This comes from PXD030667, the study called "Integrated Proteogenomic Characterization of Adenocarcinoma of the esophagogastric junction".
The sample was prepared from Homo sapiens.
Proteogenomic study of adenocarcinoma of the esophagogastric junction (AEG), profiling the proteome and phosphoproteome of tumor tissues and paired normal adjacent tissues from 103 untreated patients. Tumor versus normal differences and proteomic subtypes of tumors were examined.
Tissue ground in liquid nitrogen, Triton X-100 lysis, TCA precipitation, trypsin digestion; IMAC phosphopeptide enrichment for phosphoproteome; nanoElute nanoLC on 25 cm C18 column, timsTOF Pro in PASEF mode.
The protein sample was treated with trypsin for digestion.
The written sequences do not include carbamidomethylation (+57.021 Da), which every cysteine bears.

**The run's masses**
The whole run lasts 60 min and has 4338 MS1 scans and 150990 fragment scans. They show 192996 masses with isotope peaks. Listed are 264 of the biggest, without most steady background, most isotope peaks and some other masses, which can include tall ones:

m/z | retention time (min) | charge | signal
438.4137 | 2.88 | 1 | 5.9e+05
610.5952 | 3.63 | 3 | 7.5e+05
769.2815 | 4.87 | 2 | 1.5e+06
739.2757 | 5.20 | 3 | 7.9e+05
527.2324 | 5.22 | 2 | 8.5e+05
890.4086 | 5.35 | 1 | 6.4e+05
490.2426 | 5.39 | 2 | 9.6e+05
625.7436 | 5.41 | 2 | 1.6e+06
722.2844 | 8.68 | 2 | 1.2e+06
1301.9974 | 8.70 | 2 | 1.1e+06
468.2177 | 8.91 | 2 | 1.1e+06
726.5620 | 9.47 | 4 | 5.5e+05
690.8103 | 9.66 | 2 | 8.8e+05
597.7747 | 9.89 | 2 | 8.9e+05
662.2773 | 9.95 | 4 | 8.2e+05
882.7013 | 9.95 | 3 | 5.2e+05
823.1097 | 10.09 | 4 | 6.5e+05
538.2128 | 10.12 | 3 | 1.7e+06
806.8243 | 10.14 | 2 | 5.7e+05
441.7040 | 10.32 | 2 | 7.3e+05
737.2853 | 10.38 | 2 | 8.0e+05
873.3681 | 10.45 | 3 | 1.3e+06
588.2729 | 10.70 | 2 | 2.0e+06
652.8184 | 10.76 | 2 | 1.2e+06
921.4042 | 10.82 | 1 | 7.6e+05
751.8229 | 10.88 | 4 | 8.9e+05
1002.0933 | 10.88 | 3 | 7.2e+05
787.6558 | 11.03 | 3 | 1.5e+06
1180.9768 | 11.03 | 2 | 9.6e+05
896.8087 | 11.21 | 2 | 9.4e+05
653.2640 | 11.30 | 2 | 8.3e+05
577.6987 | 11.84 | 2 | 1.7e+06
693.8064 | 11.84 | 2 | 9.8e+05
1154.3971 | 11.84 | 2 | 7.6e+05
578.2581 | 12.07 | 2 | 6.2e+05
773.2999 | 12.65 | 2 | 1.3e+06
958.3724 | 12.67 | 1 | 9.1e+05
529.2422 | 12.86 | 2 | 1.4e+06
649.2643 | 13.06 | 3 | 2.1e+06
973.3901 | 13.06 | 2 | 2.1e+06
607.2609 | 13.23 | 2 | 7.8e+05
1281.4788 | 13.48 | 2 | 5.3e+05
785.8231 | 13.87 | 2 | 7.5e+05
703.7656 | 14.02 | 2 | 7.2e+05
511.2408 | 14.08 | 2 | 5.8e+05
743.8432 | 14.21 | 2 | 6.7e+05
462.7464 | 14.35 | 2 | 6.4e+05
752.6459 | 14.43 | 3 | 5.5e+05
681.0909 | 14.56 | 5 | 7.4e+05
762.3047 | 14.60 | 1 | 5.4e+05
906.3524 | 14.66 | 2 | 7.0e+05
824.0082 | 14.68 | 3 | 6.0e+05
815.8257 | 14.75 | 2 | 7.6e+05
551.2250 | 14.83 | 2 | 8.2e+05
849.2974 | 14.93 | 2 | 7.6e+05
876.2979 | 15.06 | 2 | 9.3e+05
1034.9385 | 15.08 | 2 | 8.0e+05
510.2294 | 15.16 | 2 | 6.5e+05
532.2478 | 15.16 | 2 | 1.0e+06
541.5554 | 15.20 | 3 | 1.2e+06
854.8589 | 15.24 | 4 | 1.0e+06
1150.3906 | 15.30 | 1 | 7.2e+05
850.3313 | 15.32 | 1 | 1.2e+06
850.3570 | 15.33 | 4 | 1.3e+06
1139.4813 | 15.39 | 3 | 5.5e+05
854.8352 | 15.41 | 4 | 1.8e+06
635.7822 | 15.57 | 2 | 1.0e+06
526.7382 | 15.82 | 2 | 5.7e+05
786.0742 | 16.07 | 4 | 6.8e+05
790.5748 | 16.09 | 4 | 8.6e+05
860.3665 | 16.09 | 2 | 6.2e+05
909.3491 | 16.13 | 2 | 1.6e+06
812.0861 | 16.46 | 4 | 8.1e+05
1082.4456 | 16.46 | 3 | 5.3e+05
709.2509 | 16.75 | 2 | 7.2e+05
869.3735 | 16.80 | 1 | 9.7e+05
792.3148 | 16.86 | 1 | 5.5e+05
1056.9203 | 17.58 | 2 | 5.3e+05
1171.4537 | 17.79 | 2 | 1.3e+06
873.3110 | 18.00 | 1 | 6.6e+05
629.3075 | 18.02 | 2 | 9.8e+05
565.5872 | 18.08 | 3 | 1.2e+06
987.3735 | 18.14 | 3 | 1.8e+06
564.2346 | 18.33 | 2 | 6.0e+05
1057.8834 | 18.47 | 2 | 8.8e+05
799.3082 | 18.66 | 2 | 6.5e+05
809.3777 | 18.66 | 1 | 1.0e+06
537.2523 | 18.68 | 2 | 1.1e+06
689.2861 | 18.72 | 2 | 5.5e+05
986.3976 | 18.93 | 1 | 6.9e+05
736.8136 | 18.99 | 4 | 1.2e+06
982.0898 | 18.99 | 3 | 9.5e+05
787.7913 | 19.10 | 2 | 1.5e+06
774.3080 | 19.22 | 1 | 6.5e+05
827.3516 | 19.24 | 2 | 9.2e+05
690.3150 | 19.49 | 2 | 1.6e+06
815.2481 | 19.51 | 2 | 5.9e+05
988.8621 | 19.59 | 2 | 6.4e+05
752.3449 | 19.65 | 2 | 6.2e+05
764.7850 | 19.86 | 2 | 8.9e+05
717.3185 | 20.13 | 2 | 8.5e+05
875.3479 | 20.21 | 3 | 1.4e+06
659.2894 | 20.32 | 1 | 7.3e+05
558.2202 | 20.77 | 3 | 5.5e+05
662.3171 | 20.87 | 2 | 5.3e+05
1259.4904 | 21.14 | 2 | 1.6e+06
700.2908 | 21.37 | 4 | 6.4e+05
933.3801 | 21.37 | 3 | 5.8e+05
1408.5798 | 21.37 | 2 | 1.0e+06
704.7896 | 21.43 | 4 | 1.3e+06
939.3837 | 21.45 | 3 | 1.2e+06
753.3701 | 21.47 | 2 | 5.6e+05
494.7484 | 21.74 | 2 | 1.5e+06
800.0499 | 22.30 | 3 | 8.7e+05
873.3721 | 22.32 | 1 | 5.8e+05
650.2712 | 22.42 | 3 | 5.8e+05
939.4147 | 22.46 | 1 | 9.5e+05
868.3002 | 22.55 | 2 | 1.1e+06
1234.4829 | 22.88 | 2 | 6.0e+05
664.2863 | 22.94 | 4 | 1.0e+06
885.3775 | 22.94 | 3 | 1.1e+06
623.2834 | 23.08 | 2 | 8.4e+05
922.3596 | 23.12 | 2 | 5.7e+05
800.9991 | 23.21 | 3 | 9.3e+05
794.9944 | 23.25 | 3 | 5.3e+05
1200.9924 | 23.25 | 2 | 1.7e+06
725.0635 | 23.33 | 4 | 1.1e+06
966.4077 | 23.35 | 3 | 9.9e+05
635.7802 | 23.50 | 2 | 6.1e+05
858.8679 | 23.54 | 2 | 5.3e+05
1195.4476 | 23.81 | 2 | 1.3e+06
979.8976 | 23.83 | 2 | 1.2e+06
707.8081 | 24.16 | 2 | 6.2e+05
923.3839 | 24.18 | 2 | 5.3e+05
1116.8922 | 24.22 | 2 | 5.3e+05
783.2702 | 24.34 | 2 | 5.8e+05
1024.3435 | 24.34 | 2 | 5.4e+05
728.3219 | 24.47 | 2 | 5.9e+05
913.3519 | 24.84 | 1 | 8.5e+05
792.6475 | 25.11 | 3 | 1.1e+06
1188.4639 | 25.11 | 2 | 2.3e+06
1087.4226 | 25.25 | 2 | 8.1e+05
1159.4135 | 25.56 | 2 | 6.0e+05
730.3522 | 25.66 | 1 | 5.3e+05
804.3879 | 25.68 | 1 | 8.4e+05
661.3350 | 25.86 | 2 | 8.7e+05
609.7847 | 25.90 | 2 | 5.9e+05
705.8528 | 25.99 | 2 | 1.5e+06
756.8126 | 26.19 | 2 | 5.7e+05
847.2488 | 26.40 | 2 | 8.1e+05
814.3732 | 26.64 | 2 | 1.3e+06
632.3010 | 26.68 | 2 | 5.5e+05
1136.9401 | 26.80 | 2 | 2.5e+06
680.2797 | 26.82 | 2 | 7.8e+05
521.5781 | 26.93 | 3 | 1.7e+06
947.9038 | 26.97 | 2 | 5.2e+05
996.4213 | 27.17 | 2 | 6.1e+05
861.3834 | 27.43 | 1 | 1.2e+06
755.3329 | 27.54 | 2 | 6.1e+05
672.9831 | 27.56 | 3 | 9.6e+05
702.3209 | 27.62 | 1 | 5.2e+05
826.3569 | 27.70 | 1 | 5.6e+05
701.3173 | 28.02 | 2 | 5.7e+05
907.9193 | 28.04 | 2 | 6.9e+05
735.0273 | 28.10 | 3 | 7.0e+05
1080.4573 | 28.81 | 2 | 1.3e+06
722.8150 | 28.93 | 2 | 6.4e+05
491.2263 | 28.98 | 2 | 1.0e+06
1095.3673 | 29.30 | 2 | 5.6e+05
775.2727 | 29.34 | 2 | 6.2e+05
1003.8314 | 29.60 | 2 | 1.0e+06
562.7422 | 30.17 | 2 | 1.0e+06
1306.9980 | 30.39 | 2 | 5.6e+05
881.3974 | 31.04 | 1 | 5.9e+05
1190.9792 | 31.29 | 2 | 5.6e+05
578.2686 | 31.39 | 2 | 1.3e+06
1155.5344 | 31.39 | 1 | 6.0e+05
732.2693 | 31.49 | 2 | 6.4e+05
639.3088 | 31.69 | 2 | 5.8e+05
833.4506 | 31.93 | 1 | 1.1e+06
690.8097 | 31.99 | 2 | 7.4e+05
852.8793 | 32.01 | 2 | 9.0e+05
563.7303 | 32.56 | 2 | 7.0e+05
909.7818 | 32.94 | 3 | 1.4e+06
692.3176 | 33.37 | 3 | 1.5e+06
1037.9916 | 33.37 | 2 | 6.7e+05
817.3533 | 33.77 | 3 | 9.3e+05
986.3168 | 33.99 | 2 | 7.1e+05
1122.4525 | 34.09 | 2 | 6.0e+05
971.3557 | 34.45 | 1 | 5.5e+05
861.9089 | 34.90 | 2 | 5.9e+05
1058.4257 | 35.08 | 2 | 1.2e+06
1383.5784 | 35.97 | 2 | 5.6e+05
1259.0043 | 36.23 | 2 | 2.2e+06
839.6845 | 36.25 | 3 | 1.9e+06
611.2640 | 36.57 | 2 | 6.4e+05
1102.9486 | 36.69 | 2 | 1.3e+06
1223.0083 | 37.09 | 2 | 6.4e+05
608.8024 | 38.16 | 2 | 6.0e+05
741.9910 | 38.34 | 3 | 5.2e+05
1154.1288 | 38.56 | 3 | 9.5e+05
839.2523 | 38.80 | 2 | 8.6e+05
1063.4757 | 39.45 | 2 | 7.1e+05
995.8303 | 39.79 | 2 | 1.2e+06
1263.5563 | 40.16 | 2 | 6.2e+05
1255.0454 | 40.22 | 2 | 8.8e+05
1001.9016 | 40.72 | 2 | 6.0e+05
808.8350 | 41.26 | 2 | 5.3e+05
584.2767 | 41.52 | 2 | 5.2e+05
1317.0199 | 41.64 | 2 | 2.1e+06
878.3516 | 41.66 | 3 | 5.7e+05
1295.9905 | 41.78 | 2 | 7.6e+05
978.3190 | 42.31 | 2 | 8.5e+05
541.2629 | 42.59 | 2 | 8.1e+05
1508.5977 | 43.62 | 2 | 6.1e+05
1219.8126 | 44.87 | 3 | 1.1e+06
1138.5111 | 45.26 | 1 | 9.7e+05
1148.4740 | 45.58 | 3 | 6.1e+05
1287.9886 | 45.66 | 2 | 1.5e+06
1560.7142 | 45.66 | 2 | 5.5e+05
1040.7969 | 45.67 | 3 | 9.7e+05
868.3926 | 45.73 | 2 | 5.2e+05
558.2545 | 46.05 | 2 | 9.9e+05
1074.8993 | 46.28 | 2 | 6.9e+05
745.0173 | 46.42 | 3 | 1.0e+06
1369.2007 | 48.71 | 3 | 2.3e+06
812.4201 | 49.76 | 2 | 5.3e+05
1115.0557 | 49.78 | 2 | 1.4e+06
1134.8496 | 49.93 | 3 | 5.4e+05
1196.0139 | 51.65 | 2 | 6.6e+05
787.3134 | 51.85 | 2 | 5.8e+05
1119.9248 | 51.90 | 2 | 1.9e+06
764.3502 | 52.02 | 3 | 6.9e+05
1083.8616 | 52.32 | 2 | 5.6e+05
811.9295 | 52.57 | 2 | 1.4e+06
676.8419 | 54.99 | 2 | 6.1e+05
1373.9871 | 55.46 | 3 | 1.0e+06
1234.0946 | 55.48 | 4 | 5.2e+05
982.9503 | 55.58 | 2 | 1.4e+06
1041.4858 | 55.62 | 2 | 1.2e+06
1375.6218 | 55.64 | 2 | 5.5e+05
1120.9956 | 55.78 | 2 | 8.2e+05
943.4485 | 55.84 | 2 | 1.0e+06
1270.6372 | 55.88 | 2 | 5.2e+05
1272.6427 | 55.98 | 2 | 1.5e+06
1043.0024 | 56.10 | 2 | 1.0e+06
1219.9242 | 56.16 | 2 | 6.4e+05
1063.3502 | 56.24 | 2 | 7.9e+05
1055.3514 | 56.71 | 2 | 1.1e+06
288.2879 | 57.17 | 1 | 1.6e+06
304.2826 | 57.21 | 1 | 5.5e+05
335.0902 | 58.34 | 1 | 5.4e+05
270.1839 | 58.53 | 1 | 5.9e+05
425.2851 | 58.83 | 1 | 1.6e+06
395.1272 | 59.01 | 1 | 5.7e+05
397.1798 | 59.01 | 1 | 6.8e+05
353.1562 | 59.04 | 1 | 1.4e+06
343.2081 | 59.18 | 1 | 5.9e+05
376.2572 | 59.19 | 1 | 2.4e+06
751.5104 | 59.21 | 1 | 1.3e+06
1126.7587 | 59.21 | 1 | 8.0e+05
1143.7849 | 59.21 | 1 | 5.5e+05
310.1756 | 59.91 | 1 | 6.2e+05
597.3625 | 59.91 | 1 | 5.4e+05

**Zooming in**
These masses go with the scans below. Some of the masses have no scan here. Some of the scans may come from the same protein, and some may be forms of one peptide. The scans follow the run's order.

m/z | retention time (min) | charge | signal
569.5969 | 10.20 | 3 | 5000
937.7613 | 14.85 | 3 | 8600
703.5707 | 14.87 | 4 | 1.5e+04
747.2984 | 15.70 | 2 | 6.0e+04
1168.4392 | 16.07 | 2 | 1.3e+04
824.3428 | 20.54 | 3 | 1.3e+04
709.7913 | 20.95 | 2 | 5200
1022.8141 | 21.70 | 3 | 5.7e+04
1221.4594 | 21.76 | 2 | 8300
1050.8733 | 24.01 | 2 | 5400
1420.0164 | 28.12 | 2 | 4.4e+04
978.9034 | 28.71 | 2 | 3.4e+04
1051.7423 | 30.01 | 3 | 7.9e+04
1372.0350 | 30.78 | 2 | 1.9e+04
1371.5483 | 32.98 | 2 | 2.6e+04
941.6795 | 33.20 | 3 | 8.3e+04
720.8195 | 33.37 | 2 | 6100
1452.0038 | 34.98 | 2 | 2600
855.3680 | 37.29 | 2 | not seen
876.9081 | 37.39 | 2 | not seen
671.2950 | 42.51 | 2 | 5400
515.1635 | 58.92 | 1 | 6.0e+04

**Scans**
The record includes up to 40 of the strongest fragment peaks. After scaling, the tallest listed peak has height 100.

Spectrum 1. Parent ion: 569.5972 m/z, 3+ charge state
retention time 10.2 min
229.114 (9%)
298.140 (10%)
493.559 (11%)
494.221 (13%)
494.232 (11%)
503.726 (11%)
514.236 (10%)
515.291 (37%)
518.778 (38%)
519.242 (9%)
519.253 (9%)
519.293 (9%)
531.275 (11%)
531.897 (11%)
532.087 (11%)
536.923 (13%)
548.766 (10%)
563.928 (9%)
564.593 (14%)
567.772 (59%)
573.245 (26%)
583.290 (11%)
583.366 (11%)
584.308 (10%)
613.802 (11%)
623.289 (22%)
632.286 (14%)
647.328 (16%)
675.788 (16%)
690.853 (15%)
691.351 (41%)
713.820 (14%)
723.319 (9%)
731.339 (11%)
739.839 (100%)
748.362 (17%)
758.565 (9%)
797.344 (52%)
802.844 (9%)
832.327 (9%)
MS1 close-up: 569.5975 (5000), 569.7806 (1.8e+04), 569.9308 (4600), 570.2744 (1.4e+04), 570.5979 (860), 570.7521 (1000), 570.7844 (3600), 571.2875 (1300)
Interpreted peaks: 515.291 y(4); 519.253 y(8)²⁺; 567.772 y(9)²⁺; 632.286 y(10)²⁺; 739.839 y(12)²⁺; 493.559 y(12)³⁺; 797.344 y(13)²⁺; 531.897 y(13)³⁺; 229.114 b(2); 573.245 b(5); 518.778 y(9)-H3PO4²⁺; 623.289 y(10)-H2O²⁺; 647.328 y(11)-H3PO4²⁺; 690.853 y(12)-H3PO4²⁺; 731.339 y(12)-NH3²⁺; 748.362 y(13)-H3PO4²⁺; 298.140 b(3)-H2O; 563.928 precursor-NH3³⁺
Peptide: LDSQEPGRQT(ph)PDRK
Posterior probability: 0.99
Source protein: Uncharacterized protein CXorf38 (CXorf38, Q8TB03)

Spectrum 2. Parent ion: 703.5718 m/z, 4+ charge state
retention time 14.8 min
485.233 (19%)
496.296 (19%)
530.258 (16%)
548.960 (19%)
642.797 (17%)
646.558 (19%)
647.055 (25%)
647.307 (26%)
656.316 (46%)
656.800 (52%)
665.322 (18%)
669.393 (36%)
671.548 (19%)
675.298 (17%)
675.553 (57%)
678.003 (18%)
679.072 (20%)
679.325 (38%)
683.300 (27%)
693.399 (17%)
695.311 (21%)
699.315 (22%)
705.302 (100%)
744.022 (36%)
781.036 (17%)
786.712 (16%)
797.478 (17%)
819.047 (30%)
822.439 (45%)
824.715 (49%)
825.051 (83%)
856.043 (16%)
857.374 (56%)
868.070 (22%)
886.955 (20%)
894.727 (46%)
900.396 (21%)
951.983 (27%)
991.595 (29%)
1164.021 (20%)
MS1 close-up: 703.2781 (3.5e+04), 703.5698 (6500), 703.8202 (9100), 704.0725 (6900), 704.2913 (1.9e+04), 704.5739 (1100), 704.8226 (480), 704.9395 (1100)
Interpreted peaks: 669.393 y(6); 797.478 y(7); 991.595 y(9); 496.296 y(9)²⁺; 693.399 y(12)²⁺; 822.439 y(14)²⁺; 886.955 y(15)²⁺; 1164.021 y(19)²⁺; 819.047 y(20)³⁺; 857.374 y(21)³⁺; 675.298 y(22)⁴⁺; 485.233 b(4); 683.300 b(6)-H3PO4; 679.072 precursor-H3PO4⁴⁺; 699.315 precursor-NH3⁴⁺; 679.325 precursor-H3PO4⁴⁺ iso1
Peptide: IQDQS(ph)EEEEEEEKHPPKPAKPEK
Posterior probability: 0.90
Source protein: ATP-binding cassette sub-family F member 1 (ABCF1, Q8NE71)

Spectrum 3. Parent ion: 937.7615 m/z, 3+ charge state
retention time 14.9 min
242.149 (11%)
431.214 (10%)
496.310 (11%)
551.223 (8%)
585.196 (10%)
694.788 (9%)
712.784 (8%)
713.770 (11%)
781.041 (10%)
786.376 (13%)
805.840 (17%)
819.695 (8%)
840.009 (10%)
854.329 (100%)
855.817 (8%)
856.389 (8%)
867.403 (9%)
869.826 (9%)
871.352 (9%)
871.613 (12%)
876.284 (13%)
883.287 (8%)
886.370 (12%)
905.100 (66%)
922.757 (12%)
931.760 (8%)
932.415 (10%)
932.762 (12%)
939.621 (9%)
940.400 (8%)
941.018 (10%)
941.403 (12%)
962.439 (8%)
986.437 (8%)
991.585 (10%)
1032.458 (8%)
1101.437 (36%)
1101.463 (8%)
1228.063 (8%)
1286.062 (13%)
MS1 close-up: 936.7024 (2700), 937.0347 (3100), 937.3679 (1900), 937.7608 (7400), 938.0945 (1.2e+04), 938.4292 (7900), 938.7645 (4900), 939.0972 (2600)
Interpreted peaks: 991.585 y(9); 1228.063 y(20)²⁺; 242.149 b(2); 941.403 b(8)-H3PO4; 905.100 precursor-H3PO4³⁺; 931.760 precursor-H2O³⁺
Peptide: IQDQS(ph)EEEEEEEKHPPKPAKPEK
Posterior probability: 0.35
Lower-ranked matches: something else 0.65
Source protein: ATP-binding cassette sub-family F member 1 (ABCF1, Q8NE71), if the peptide is right

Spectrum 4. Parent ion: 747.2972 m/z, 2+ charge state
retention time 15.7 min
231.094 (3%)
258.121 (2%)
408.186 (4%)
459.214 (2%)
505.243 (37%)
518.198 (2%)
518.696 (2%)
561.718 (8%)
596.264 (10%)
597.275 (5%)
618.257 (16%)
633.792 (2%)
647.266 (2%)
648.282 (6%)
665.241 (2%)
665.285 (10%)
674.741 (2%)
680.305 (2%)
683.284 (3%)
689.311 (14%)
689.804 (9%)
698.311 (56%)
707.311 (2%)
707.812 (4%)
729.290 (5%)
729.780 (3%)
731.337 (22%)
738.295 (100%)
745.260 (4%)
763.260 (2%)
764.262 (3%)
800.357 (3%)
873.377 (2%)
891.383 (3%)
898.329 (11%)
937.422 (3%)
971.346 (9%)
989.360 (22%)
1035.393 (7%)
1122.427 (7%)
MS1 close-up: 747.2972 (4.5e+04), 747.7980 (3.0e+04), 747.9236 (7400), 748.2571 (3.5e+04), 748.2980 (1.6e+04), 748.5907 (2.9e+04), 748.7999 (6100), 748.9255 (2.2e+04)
Interpreted peaks: 408.186 y(3); 505.243 y(4); 731.337 y(6); 898.329 y(7); 1035.393 y(8); 518.198 y(8)²⁺; 1122.427 y(9); 561.718 y(9)²⁺; 618.257 y(10)²⁺; 459.214 b(4); 596.264 b(5); 763.260 b(6); 989.360 b(8); 800.357 y(7)-H3PO4; 937.422 y(8)-H3PO4; 633.792 y(11)-H3PO4²⁺; 665.285 b(6)-H3PO4; 745.260 b(6)-H2O; 891.383 b(8)-H3PO4; 971.346 b(8)-H2O; 665.241 b(11)-H2O²⁺; 231.094 a(2); 698.311 precursor-H3PO4²⁺; 738.295 precursor-H2O²⁺; 518.696 y(8)²⁺ iso1
Peptide: EELSHS(ph)PEPCTK
Posterior probability: 0.99
Source protein: Lysine-specific demethylase 5C (KDM5C, P41229)

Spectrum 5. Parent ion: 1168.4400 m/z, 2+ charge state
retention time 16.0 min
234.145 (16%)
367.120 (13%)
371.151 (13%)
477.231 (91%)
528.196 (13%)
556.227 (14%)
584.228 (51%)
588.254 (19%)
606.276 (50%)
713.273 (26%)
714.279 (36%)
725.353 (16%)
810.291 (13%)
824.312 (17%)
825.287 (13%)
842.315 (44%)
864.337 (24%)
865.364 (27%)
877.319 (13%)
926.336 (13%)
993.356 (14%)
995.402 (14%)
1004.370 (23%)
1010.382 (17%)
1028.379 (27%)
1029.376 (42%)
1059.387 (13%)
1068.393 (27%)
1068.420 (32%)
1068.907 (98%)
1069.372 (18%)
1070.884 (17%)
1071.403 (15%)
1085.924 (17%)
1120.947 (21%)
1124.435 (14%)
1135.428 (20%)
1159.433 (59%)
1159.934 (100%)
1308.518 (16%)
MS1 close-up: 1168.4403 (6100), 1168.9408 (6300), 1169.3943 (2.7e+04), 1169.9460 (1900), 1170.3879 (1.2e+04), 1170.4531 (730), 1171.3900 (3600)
Interpreted peaks: 234.145 y(2); 477.231 y(5); 606.276 y(6); 1308.518 y(12); 1004.370 y(19)²⁺; 1068.393 y(20)²⁺; 584.228 b(6); 713.273 b(7); 842.315 b(8); 1028.379 b(10); 588.254 y(6)-H2O; 1059.387 y(20)-H2O²⁺; 824.312 b(8)-H2O; 825.287 b(8)-NH3; 1010.382 b(10)-H2O; 1159.433 precursor-H2O²⁺; 1159.934 precursor-NH3²⁺
Peptide: AEQGS(-h2o)EEEGEGEEEEEEGGESK
Posterior probability: 0.25
Lower-ranked matches: AEQGSEE(-h2o)EGEGEEEEEEGGESK 0.05; something else 0.70
Source protein: ATP-binding cassette sub-family F member 1 (ABCF1, Q8NE71), if the peptide is right

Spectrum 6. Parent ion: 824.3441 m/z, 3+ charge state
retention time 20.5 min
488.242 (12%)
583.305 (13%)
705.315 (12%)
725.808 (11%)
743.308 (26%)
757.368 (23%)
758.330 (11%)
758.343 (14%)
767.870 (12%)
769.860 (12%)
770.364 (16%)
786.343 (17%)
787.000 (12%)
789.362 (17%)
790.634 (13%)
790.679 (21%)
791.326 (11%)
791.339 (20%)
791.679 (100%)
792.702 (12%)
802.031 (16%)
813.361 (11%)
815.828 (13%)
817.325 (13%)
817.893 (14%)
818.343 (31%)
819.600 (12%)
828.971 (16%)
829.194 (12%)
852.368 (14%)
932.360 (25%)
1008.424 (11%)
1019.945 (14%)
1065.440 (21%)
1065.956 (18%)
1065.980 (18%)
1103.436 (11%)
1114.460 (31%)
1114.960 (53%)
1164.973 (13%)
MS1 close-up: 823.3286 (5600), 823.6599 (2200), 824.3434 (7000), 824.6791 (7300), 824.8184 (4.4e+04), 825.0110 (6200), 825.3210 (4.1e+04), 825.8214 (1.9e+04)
Interpreted peaks: none
Peptide: no peptide assigned

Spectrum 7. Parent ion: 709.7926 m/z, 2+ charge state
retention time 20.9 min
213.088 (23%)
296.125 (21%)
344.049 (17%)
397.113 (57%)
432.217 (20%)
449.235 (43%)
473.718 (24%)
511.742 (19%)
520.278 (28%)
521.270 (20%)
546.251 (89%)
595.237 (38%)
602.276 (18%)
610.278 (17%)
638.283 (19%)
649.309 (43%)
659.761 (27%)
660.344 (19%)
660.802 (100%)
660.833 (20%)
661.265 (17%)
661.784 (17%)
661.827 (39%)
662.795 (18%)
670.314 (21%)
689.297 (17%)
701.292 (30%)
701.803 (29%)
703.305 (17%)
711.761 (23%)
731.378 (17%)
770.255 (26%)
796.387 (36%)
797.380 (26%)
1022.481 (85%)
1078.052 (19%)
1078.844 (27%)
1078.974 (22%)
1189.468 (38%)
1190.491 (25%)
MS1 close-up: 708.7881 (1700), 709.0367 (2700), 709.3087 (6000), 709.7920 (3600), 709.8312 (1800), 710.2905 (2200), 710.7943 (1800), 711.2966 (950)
Interpreted peaks: 449.235 y(4); 520.278 y(5); 649.309 y(6); 796.387 y(7); 1022.481 y(9); 511.742 y(9)²⁺; 1189.468 y(10); 595.237 y(10)²⁺; 397.113 b(3); 432.217 y(4)-NH3; 546.251 y(10)-H3PO4²⁺; 610.278 y(11)-H3PO4²⁺; 213.088 b(2)-NH3; 660.802 precursor-H3PO4²⁺; 701.292 precursor-NH3²⁺
Peptide: TQS(ph)PEFEAQSSK
Posterior probability: 0.99
Source protein: Zinc finger protein 768 (ZNF768, Q9H5H4)

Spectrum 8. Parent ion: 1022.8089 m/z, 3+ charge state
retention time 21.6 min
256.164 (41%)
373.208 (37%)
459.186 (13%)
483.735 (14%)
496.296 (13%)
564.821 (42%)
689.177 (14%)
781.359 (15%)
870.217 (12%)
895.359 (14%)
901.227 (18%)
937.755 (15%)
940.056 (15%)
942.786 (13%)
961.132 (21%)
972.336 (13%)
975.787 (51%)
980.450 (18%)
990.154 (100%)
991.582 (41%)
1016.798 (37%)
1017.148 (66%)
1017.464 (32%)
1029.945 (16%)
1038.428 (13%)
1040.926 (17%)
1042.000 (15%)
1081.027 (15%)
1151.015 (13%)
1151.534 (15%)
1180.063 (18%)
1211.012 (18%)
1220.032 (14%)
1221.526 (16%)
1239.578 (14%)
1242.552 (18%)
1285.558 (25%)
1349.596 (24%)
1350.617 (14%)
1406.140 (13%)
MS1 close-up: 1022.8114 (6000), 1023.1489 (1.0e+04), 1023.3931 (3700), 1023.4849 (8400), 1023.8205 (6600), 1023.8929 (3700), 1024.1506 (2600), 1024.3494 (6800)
Interpreted peaks: 373.208 y(3); 991.582 y(9); 496.296 y(9)²⁺; 564.821 y(10)²⁺; 1285.558 y(21)²⁺; 1349.596 y(22)²⁺; 1406.140 y(23)²⁺; 937.755 y(23)³⁺; 256.164 b(3); 1038.428 b(17)²⁺; 990.154 precursor-H3PO4³⁺; 1016.798 precursor-H2O³⁺; 1017.148 precursor-NH3³⁺
Peptide: AALIQDQS(ph)EEEEEEEKHPPKPAKPEK
Posterior probability: 0.60
Lower-ranked matches: something else 0.40
Source protein: ATP-binding cassette sub-family F member 1 (ABCF1, Q8NE71), if the peptide is right

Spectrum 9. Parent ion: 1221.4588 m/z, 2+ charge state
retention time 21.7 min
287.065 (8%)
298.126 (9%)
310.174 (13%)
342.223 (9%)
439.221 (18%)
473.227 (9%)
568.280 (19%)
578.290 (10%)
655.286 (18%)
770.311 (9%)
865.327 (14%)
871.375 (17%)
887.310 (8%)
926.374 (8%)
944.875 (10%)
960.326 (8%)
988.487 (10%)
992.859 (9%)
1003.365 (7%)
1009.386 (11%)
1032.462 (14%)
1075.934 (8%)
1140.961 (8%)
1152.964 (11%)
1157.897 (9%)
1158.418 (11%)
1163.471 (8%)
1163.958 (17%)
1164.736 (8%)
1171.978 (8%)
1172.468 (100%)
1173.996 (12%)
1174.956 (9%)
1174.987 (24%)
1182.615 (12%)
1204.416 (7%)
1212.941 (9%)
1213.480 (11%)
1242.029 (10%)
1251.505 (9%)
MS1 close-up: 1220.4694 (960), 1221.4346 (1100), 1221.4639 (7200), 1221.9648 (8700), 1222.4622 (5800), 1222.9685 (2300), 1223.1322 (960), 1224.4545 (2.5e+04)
Interpreted peaks: 310.174 y(2); 439.221 y(3); 655.286 y(5); 770.311 y(6); 871.375 y(7); 568.280 b(6); 1172.468 precursor-H3PO4²⁺; 1212.941 precursor-NH3²⁺
Peptide: AGGRPEGQYS(ph)EDEDTDTDEYK
Posterior probability: 0.70
Lower-ranked matches: AGGRPEGQY(ph)SEDEDTDTDEYK 0.15; something else 0.15
Source protein: Chaperone Ric-8A (RIC8A, Q9NPQ8)

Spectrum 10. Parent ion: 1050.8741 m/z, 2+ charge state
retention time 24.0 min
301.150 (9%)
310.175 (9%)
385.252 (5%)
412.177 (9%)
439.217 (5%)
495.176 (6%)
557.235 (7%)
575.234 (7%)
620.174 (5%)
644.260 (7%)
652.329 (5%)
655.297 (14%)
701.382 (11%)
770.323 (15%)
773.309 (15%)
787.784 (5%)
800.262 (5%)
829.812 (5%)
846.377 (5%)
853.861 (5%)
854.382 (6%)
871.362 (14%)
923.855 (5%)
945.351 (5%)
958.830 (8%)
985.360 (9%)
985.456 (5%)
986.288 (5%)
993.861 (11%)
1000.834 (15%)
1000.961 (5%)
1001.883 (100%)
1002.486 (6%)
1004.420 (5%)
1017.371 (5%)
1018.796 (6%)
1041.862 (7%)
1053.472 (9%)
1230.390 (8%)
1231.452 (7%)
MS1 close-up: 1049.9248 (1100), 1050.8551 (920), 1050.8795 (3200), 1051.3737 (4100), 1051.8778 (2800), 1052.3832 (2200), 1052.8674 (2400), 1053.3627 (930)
Interpreted peaks: 310.175 y(2); 439.217 y(3); 655.297 y(5); 770.323 y(6); 871.362 y(7); 412.177 b(4); 1230.390 b(10); 557.235 b(5)-H2O; 644.260 b(6)-H3PO4; 773.309 b(7)-H3PO4; 1017.371 b(9)-H3PO4; 1001.883 precursor-H3PO4²⁺; 1041.862 precursor-H2O²⁺
Peptide: PEGQYS(ph)EDEDTDTDEYK
Posterior probability: 0.85
Lower-ranked matches: something else 0.15
Source protein: Chaperone Ric-8A (RIC8A, Q9NPQ8)

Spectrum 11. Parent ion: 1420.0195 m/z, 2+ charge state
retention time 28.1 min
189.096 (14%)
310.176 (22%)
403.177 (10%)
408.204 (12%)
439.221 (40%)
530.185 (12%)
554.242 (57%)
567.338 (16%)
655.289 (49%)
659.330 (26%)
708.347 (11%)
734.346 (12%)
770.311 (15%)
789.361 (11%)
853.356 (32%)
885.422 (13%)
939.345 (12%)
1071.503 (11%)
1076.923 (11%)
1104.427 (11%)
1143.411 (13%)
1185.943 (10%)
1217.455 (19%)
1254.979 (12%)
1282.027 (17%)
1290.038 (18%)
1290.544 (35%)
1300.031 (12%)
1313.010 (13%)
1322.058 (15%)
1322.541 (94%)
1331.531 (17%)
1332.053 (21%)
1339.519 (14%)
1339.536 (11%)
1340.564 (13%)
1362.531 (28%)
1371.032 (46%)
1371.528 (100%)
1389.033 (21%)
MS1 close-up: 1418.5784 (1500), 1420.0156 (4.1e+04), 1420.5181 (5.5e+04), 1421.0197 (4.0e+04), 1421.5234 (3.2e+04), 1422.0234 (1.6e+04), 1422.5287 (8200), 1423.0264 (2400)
Relative to scan 10, this peptide measures about 738.29 Da heavier. The peaks in common include that scan's y(2), y(3), y(5) and y(6).
Interpreted peaks: 310.176 y(2); 439.221 y(3); 554.242 y(4); 655.289 y(5); 770.311 y(6); 659.330 b(7); 885.422 b(9); 1143.411 b(20)²⁺; 853.356 y(7)-H3PO4; 1371.032 precursor-H3PO4²⁺; 1371.528 precursor-H3PO4²⁺ iso1
Peptide: GLM(ox)AGGRPEGQYS(ph)EDEDT(ph)DTDEYK
Posterior probability: 0.60
Lower-ranked matches: GLM(ox)AGGRPEGQY(ph)SEDEDT(ph)DTDEYK 0.15; GLM(ox)AGGRPEGQY(ph)S(ph)EDEDTDTDEYK 0.10
Source protein: Chaperone Ric-8A (RIC8A, Q9NPQ8)

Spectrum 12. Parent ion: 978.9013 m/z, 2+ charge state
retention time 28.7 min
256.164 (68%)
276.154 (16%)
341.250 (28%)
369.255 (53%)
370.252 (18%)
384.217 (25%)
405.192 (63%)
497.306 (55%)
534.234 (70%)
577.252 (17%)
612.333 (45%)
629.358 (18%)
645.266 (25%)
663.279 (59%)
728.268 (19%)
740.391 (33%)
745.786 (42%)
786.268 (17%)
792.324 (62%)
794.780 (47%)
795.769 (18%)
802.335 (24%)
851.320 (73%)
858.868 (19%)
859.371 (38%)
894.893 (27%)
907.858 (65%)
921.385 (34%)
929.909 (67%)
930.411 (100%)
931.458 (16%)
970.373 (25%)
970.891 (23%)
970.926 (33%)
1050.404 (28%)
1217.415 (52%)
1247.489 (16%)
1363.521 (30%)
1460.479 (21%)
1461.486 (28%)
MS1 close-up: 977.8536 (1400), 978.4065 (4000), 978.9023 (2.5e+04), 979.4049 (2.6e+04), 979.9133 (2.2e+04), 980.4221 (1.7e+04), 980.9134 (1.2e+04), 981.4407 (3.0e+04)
Interpreted peaks: 276.154 y(2); 405.192 y(3); 534.234 y(4); 663.279 y(5); 792.324 y(6); 1050.404 y(8); 1217.415 y(9); 1460.479 y(11); 794.780 y(12)²⁺; 851.320 y(13)²⁺; 907.858 y(14)²⁺; 256.164 b(3); 369.255 b(4); 497.306 b(5); 612.333 b(6); 740.391 b(7); 645.266 y(5)-H2O; 1247.489 y(10)-H3PO4; 745.786 y(12)-H3PO4²⁺; 786.268 y(12)-NH3²⁺; 802.335 y(13)-H3PO4²⁺; 858.868 y(14)-H3PO4²⁺; 929.909 precursor-H3PO4²⁺; 970.373 precursor-NH3²⁺; 859.371 y(14)-H3PO4²⁺ iso1; 930.411 precursor-H3PO4²⁺ iso1; 1461.486 y(11) iso1
Peptide: AALIQDQS(ph)EEEEEEEK
Posterior probability: 0.99
Source protein: ATP-binding cassette sub-family F member 1 (ABCF1, Q8NE71)

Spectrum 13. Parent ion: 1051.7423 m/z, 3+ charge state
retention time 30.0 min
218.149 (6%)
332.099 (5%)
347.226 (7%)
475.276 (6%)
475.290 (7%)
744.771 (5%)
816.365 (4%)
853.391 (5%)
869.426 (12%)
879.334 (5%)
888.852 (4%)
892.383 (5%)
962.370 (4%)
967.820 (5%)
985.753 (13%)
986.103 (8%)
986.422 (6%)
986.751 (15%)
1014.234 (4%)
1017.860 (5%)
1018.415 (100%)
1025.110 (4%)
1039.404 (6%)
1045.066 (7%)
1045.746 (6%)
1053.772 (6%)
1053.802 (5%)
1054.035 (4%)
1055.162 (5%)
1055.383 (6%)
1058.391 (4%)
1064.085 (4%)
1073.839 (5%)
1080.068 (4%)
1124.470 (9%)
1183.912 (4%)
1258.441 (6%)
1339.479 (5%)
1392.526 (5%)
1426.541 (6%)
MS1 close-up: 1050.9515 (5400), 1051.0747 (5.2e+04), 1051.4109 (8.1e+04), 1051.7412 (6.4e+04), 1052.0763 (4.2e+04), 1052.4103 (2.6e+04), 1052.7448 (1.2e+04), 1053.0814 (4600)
Interpreted peaks: 218.149 y(2); 475.290 y(4); 967.820 y(15)²⁺; 869.426 b(9); 879.334 b(16)²⁺; 1183.912 b(21)-H2O²⁺; 1018.415 precursor-H3PO4³⁺; 1045.066 precursor-H2O³⁺
Peptide: GLMAGGRPEGQYS(ph)EDEDTDT(ph)DEYKEAK selected as M+2
Posterior probability: 0.10
Lower-ranked matches: GLMAGGRPEGQYS(ph)EDEDT(ph)DTDEYKEAK selected as M+2 0.10; GLMAGGRPEGQYS(ph)EDEDTDTDEY(ph)KEAK selected as M+2 0.10; something else 0.70
Source protein: Chaperone Ric-8A (RIC8A, Q9NPQ8), if the peptide is right

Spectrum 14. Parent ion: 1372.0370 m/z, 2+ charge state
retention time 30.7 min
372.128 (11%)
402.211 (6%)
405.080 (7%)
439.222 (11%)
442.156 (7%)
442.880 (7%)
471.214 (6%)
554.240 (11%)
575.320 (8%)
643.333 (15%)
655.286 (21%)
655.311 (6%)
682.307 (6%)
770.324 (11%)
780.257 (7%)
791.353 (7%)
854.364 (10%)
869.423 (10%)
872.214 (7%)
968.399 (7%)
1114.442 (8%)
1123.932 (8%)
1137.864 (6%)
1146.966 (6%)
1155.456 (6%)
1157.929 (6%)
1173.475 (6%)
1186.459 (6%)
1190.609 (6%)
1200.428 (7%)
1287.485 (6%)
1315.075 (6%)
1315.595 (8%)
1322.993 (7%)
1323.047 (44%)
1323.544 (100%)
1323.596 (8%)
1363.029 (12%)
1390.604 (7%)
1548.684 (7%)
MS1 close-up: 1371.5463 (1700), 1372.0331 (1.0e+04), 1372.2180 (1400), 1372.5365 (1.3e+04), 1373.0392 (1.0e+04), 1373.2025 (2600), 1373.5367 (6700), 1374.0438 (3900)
Interpreted peaks: 439.222 y(3); 554.240 y(4); 655.286 y(5); 770.324 y(6); 643.333 b(7); 869.423 b(9); 1548.684 b(15); 968.399 y(8)-H3PO4; 1323.047 precursor-H3PO4²⁺; 1363.029 precursor-H2O²⁺; 1323.544 precursor-H3PO4²⁺ iso1
Peptide: GLMAGGRPEGQYSEDEDT(ph)DTDEYK
Posterior probability: 0.50
Lower-ranked matches: GLMAGGRPEGQYS(ph)EDEDTDTDEYK 0.35; something else 0.15
Source protein: Chaperone Ric-8A (RIC8A, Q9NPQ8)

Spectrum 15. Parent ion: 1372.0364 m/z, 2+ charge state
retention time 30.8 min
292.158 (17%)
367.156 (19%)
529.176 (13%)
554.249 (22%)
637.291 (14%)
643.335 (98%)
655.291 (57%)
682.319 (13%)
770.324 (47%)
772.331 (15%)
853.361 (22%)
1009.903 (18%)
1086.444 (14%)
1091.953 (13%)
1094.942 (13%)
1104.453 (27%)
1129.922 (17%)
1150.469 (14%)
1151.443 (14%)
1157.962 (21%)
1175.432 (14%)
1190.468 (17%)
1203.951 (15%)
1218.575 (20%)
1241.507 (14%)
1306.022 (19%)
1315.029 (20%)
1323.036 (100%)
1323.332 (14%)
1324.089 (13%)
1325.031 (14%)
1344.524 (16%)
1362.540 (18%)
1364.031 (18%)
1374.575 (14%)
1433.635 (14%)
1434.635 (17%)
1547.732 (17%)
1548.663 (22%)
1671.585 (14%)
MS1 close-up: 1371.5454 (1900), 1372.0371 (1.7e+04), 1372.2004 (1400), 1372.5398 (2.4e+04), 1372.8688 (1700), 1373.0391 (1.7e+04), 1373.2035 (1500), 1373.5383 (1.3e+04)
Interpreted peaks: 554.249 y(4); 655.291 y(5); 770.324 y(6); 643.335 b(7); 1433.635 b(14); 1548.663 b(15); 637.291 y(5)-H2O; 853.361 y(7)-H3PO4; 1671.585 y(13)-H2O; 1323.036 precursor-H3PO4²⁺; 1434.635 b(14) iso1
Peptide: GLMAGGRPEGQYSEDEDT(ph)DTDEYK
Posterior probability: 0.80
Lower-ranked matches: GLMAGGRPEGQYSEDEDTDT(ph)DEYK 0.05
Source protein: Chaperone Ric-8A (RIC8A, Q9NPQ8)

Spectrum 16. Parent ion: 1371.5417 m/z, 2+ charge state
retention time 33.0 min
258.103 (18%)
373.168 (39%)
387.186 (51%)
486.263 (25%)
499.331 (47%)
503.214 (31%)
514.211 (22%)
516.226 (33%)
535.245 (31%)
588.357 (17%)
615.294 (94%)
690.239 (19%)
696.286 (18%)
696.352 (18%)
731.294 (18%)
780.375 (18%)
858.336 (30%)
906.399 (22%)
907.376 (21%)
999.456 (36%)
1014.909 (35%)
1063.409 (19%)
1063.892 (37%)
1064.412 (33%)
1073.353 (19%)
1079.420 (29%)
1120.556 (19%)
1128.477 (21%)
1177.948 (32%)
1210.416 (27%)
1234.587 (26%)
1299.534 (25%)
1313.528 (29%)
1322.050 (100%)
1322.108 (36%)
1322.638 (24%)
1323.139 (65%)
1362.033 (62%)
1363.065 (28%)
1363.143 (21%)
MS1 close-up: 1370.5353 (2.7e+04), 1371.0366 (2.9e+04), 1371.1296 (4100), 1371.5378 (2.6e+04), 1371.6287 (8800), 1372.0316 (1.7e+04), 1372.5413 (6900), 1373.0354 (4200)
Interpreted peaks: none
Peptide: unassigned

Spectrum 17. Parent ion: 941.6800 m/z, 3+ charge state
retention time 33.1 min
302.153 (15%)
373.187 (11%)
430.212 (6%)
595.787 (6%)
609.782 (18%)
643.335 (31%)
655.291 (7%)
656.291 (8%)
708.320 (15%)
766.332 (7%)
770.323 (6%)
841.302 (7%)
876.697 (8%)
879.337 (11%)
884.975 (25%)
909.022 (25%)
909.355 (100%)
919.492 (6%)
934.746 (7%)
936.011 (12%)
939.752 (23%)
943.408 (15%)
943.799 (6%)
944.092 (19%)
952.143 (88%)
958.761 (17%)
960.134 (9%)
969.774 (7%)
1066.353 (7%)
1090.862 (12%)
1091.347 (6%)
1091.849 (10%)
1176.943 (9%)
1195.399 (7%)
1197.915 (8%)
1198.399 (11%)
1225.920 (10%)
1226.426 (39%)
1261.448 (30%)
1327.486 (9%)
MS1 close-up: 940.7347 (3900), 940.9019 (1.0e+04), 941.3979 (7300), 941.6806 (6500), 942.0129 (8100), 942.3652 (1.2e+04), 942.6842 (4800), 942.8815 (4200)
Interpreted peaks: 655.291 y(5); 770.323 y(6); 1066.353 y(8); 1195.399 y(9); 1090.862 y(17)²⁺; 1225.920 y(20)²⁺; 1261.448 y(21)²⁺; 841.302 y(21)³⁺; 884.975 y(22)³⁺; 302.153 b(3); 373.187 b(4); 430.212 b(5); 643.335 b(7); 879.337 b(16)²⁺; 1176.943 y(20)-H3PO4²⁺; 708.320 b(14)-H3PO4²⁺; 909.022 precursor-H3PO4³⁺; 936.011 precursor-NH3³⁺
Peptide: GLMAGGRPEGQYS(ph)EDEDT(ph)DTDEYK
Posterior probability: 0.75
Lower-ranked matches: GLMAGGRPEGQY(ph)SEDEDT(ph)DTDEYK 0.10; something else 0.15
Source protein: Chaperone Ric-8A (RIC8A, Q9NPQ8)

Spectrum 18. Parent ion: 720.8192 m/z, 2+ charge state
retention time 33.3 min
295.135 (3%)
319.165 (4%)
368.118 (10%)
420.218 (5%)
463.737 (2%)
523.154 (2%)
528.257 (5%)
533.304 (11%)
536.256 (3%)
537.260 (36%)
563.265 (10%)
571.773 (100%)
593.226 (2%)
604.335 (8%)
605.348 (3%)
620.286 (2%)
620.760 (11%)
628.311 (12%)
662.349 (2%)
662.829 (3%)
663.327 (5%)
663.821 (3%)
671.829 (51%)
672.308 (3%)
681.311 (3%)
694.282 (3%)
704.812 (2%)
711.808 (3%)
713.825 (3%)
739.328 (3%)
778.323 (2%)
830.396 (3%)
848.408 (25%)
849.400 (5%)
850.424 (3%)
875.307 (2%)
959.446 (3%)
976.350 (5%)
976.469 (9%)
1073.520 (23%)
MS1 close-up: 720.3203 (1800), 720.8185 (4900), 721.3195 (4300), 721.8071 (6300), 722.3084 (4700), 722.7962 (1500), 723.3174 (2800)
Interpreted peaks: 319.165 y(3); 420.218 y(4); 533.304 y(5); 604.335 y(6); 848.408 y(8); 976.469 y(9); 1073.520 y(10); 537.260 y(10)²⁺; 620.760 y(11)²⁺; 368.118 b(3); 593.226 b(5); 830.396 y(8)-H2O; 959.446 y(9)-NH3; 528.257 y(10)-H2O²⁺; 571.773 y(11)-H3PO4²⁺; 628.311 y(12)-H3PO4²⁺; 739.328 b(7)-H3PO4; 671.829 precursor-H3PO4²⁺; 711.808 precursor-H2O²⁺
Peptide: SLS(ph)PQEDALTGSR
Posterior probability: 0.99
Source protein: Molybdenum cofactor sulfurase (MOCOS, Q96EN8)

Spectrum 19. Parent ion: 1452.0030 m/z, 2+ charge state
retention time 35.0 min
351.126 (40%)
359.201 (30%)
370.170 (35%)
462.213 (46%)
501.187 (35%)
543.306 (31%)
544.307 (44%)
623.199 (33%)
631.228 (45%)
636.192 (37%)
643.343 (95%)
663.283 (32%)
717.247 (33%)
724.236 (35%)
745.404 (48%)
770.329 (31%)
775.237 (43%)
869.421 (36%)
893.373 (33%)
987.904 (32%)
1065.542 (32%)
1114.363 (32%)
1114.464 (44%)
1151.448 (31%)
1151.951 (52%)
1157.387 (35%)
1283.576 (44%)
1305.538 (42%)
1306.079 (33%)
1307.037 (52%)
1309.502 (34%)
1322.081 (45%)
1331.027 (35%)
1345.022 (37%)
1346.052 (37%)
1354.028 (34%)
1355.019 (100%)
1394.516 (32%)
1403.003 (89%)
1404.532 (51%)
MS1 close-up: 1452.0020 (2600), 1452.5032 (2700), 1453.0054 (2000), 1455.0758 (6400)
Interpreted peaks: none
Peptide: no confident match

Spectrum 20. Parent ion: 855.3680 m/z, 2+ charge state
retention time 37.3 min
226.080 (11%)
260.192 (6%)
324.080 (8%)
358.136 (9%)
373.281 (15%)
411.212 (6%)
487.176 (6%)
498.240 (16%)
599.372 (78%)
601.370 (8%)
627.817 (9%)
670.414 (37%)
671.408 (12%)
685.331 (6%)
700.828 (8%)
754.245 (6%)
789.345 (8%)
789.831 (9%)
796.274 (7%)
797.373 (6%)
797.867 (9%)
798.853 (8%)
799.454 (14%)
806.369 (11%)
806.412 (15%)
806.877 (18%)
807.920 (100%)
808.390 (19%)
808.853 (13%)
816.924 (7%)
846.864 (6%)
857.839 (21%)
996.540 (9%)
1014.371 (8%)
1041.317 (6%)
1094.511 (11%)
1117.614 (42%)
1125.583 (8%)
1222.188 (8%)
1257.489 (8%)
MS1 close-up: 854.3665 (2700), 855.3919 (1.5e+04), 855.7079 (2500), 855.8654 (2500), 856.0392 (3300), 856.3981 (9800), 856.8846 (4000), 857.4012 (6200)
Interpreted peaks: 260.192 y(2); 373.281 y(3); 599.372 y(5); 670.414 y(6); 799.454 y(7); 1094.511 y(9); 358.136 b(3); 487.176 b(4); 996.540 y(9)-H3PO4; 1125.583 y(10)-H3PO4; 627.817 y(11)-H3PO4²⁺; 685.331 y(12)-H3PO4²⁺; 789.345 y(13)-H2O²⁺; 789.831 y(13)-NH3²⁺; 226.080 b(2)-NH3; 806.369 precursor-H3PO4²⁺; 846.864 precursor-NH3²⁺; 806.877 precursor-H3PO4²⁺ iso1
Peptide: NQDEES(ph)QEAPELLK
Posterior probability: 0.99
Source protein: ATP-binding cassette sub-family F member 1 (ABCF1, Q8NE71)

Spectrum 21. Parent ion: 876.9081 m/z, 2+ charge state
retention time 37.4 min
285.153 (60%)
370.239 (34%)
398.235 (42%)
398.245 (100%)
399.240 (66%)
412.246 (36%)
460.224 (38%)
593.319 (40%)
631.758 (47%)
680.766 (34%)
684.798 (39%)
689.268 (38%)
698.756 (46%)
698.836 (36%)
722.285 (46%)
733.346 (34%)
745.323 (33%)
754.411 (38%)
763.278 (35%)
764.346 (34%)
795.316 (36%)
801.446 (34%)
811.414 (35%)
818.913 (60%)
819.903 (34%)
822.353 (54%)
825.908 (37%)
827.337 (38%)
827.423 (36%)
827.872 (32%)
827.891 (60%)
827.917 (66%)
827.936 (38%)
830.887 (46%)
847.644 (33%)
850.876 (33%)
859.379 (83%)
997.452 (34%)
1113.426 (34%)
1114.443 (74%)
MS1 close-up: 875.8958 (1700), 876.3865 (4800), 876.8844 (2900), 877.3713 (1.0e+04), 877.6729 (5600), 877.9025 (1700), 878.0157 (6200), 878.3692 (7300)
Interpreted peaks: 1113.426 y(10); 285.153 b(3); 398.235 b(4); 754.411 b(7); 827.917 precursor-H3PO4²⁺
Peptide: VQGLLENGDSVTS(ph)PEK
Posterior probability: 0.65
Lower-ranked matches: VQGLLENGDS(ph)VTSPEK 0.15; VQGLLENGDSVT(ph)SPEK 0.10
Source protein: Lysine-specific demethylase 5C (KDM5C, P41229)

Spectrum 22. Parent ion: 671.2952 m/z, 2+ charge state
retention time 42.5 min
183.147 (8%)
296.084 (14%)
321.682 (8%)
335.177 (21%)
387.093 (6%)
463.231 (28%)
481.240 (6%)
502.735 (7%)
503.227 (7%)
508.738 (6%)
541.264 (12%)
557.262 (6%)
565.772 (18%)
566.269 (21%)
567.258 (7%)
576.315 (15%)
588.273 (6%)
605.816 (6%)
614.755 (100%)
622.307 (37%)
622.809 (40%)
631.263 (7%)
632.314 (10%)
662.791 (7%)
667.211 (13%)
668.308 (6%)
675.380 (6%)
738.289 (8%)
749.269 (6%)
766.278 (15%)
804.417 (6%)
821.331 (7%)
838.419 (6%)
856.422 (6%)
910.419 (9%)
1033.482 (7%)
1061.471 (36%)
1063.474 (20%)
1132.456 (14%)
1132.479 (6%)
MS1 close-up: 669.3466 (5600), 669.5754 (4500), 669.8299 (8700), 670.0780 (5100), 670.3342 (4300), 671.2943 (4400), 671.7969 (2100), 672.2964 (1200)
Interpreted peaks: 463.231 y(5); 576.315 y(6); 675.380 y(7); 804.417 y(8); 614.755 y(11)²⁺; 667.211 b(5); 766.278 b(6); 1033.482 y(10)-H3PO4; 565.772 y(11)-H3PO4²⁺; 668.308 b(6)-H3PO4; 183.147 a(2); 738.289 a(6); 622.307 precursor-H3PO4²⁺; 566.269 y(11)-H3PO4²⁺ iso1; 622.809 precursor-H3PO4²⁺ iso1
Peptide: LPS(ph)CEVLGAGMK
Posterior probability: 0.99
Source protein: Folliculin-interacting protein 2 (FNIP2, Q9P278)

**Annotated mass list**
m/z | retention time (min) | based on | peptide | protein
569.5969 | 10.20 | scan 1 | LDSQEPGRQT(ph)PDRK | CXorf38
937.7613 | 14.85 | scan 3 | IQDQS(ph)EEEEEEEKHPPKPAKPEK (only a guess) | ABCF1, if the peptide is right
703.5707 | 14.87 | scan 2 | IQDQS(ph)EEEEEEEKHPPKPAKPEK | ABCF1
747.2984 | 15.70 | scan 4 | EELSHS(ph)PEPCTK | KDM5C
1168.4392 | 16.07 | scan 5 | AEQGS(-h2o)EEEGEGEEEEEEGGESK (only a guess) | ABCF1, if the peptide is right
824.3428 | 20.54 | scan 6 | unassigned | -
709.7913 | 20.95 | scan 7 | TQS(ph)PEFEAQSSK | ZNF768
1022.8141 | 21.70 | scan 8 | AALIQDQS(ph)EEEEEEEKHPPKPAKPEK (uncertain) | ABCF1, if the peptide is right
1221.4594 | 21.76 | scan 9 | AGGRPEGQYS(ph)EDEDTDTDEYK (site uncertain) | RIC8A
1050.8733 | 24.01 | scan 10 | PEGQYS(ph)EDEDTDTDEYK | RIC8A
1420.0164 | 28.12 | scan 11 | GLM(ox)AGGRPEGQYS(ph)EDEDT(ph)DTDEYK (site uncertain) | RIC8A
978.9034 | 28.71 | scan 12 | AALIQDQS(ph)EEEEEEEK | ABCF1
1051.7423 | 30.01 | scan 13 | GLMAGGRPEGQYS(ph)EDEDTDT(ph)DEYKEAK selected as M+2 (only a guess) | RIC8A, if the peptide is right
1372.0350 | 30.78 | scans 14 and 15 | GLMAGGRPEGQYSEDEDT(ph)DTDEYK (site uncertain) | RIC8A
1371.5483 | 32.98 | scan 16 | unassigned | -
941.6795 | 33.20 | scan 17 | GLMAGGRPEGQYS(ph)EDEDT(ph)DTDEYK (site uncertain) | RIC8A
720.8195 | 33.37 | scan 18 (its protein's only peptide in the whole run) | SLS(ph)PQEDALTGSR | MOCOS (rests on one peptide)
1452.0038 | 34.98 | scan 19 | unassigned | -
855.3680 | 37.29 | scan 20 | NQDEES(ph)QEAPELLK | ABCF1
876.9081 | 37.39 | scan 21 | VQGLLENGDSVTS(ph)PEK (site uncertain) | KDM5C
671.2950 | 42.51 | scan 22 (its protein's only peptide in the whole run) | LPS(ph)CEVLGAGMK | FNIP2 (rests on one peptide)
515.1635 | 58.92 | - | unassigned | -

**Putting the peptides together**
- Scans 2, 12 and 20: 3 peptides of ATP-binding cassette sub-family F member 1 (ABCF1, Q8NE71). These scans cover residues 133-158 and 590-603 of its 845 residues. Scans 3, 5 and 8 may belong here too.
- Scans 4 and 21: 2 peptides of Lysine-specific demethylase 5C (KDM5C, P41229). These scans cover residues 296-307 and 1347-1362 of its 1560 residues.
- Scans 9, 10, 11, 14, 15 and 17: 3 peptides of Chaperone Ric-8A (RIC8A, Q9NPQ8). These scans cover residues 424-447 of its 531 residues. Scan 13 may belong here too.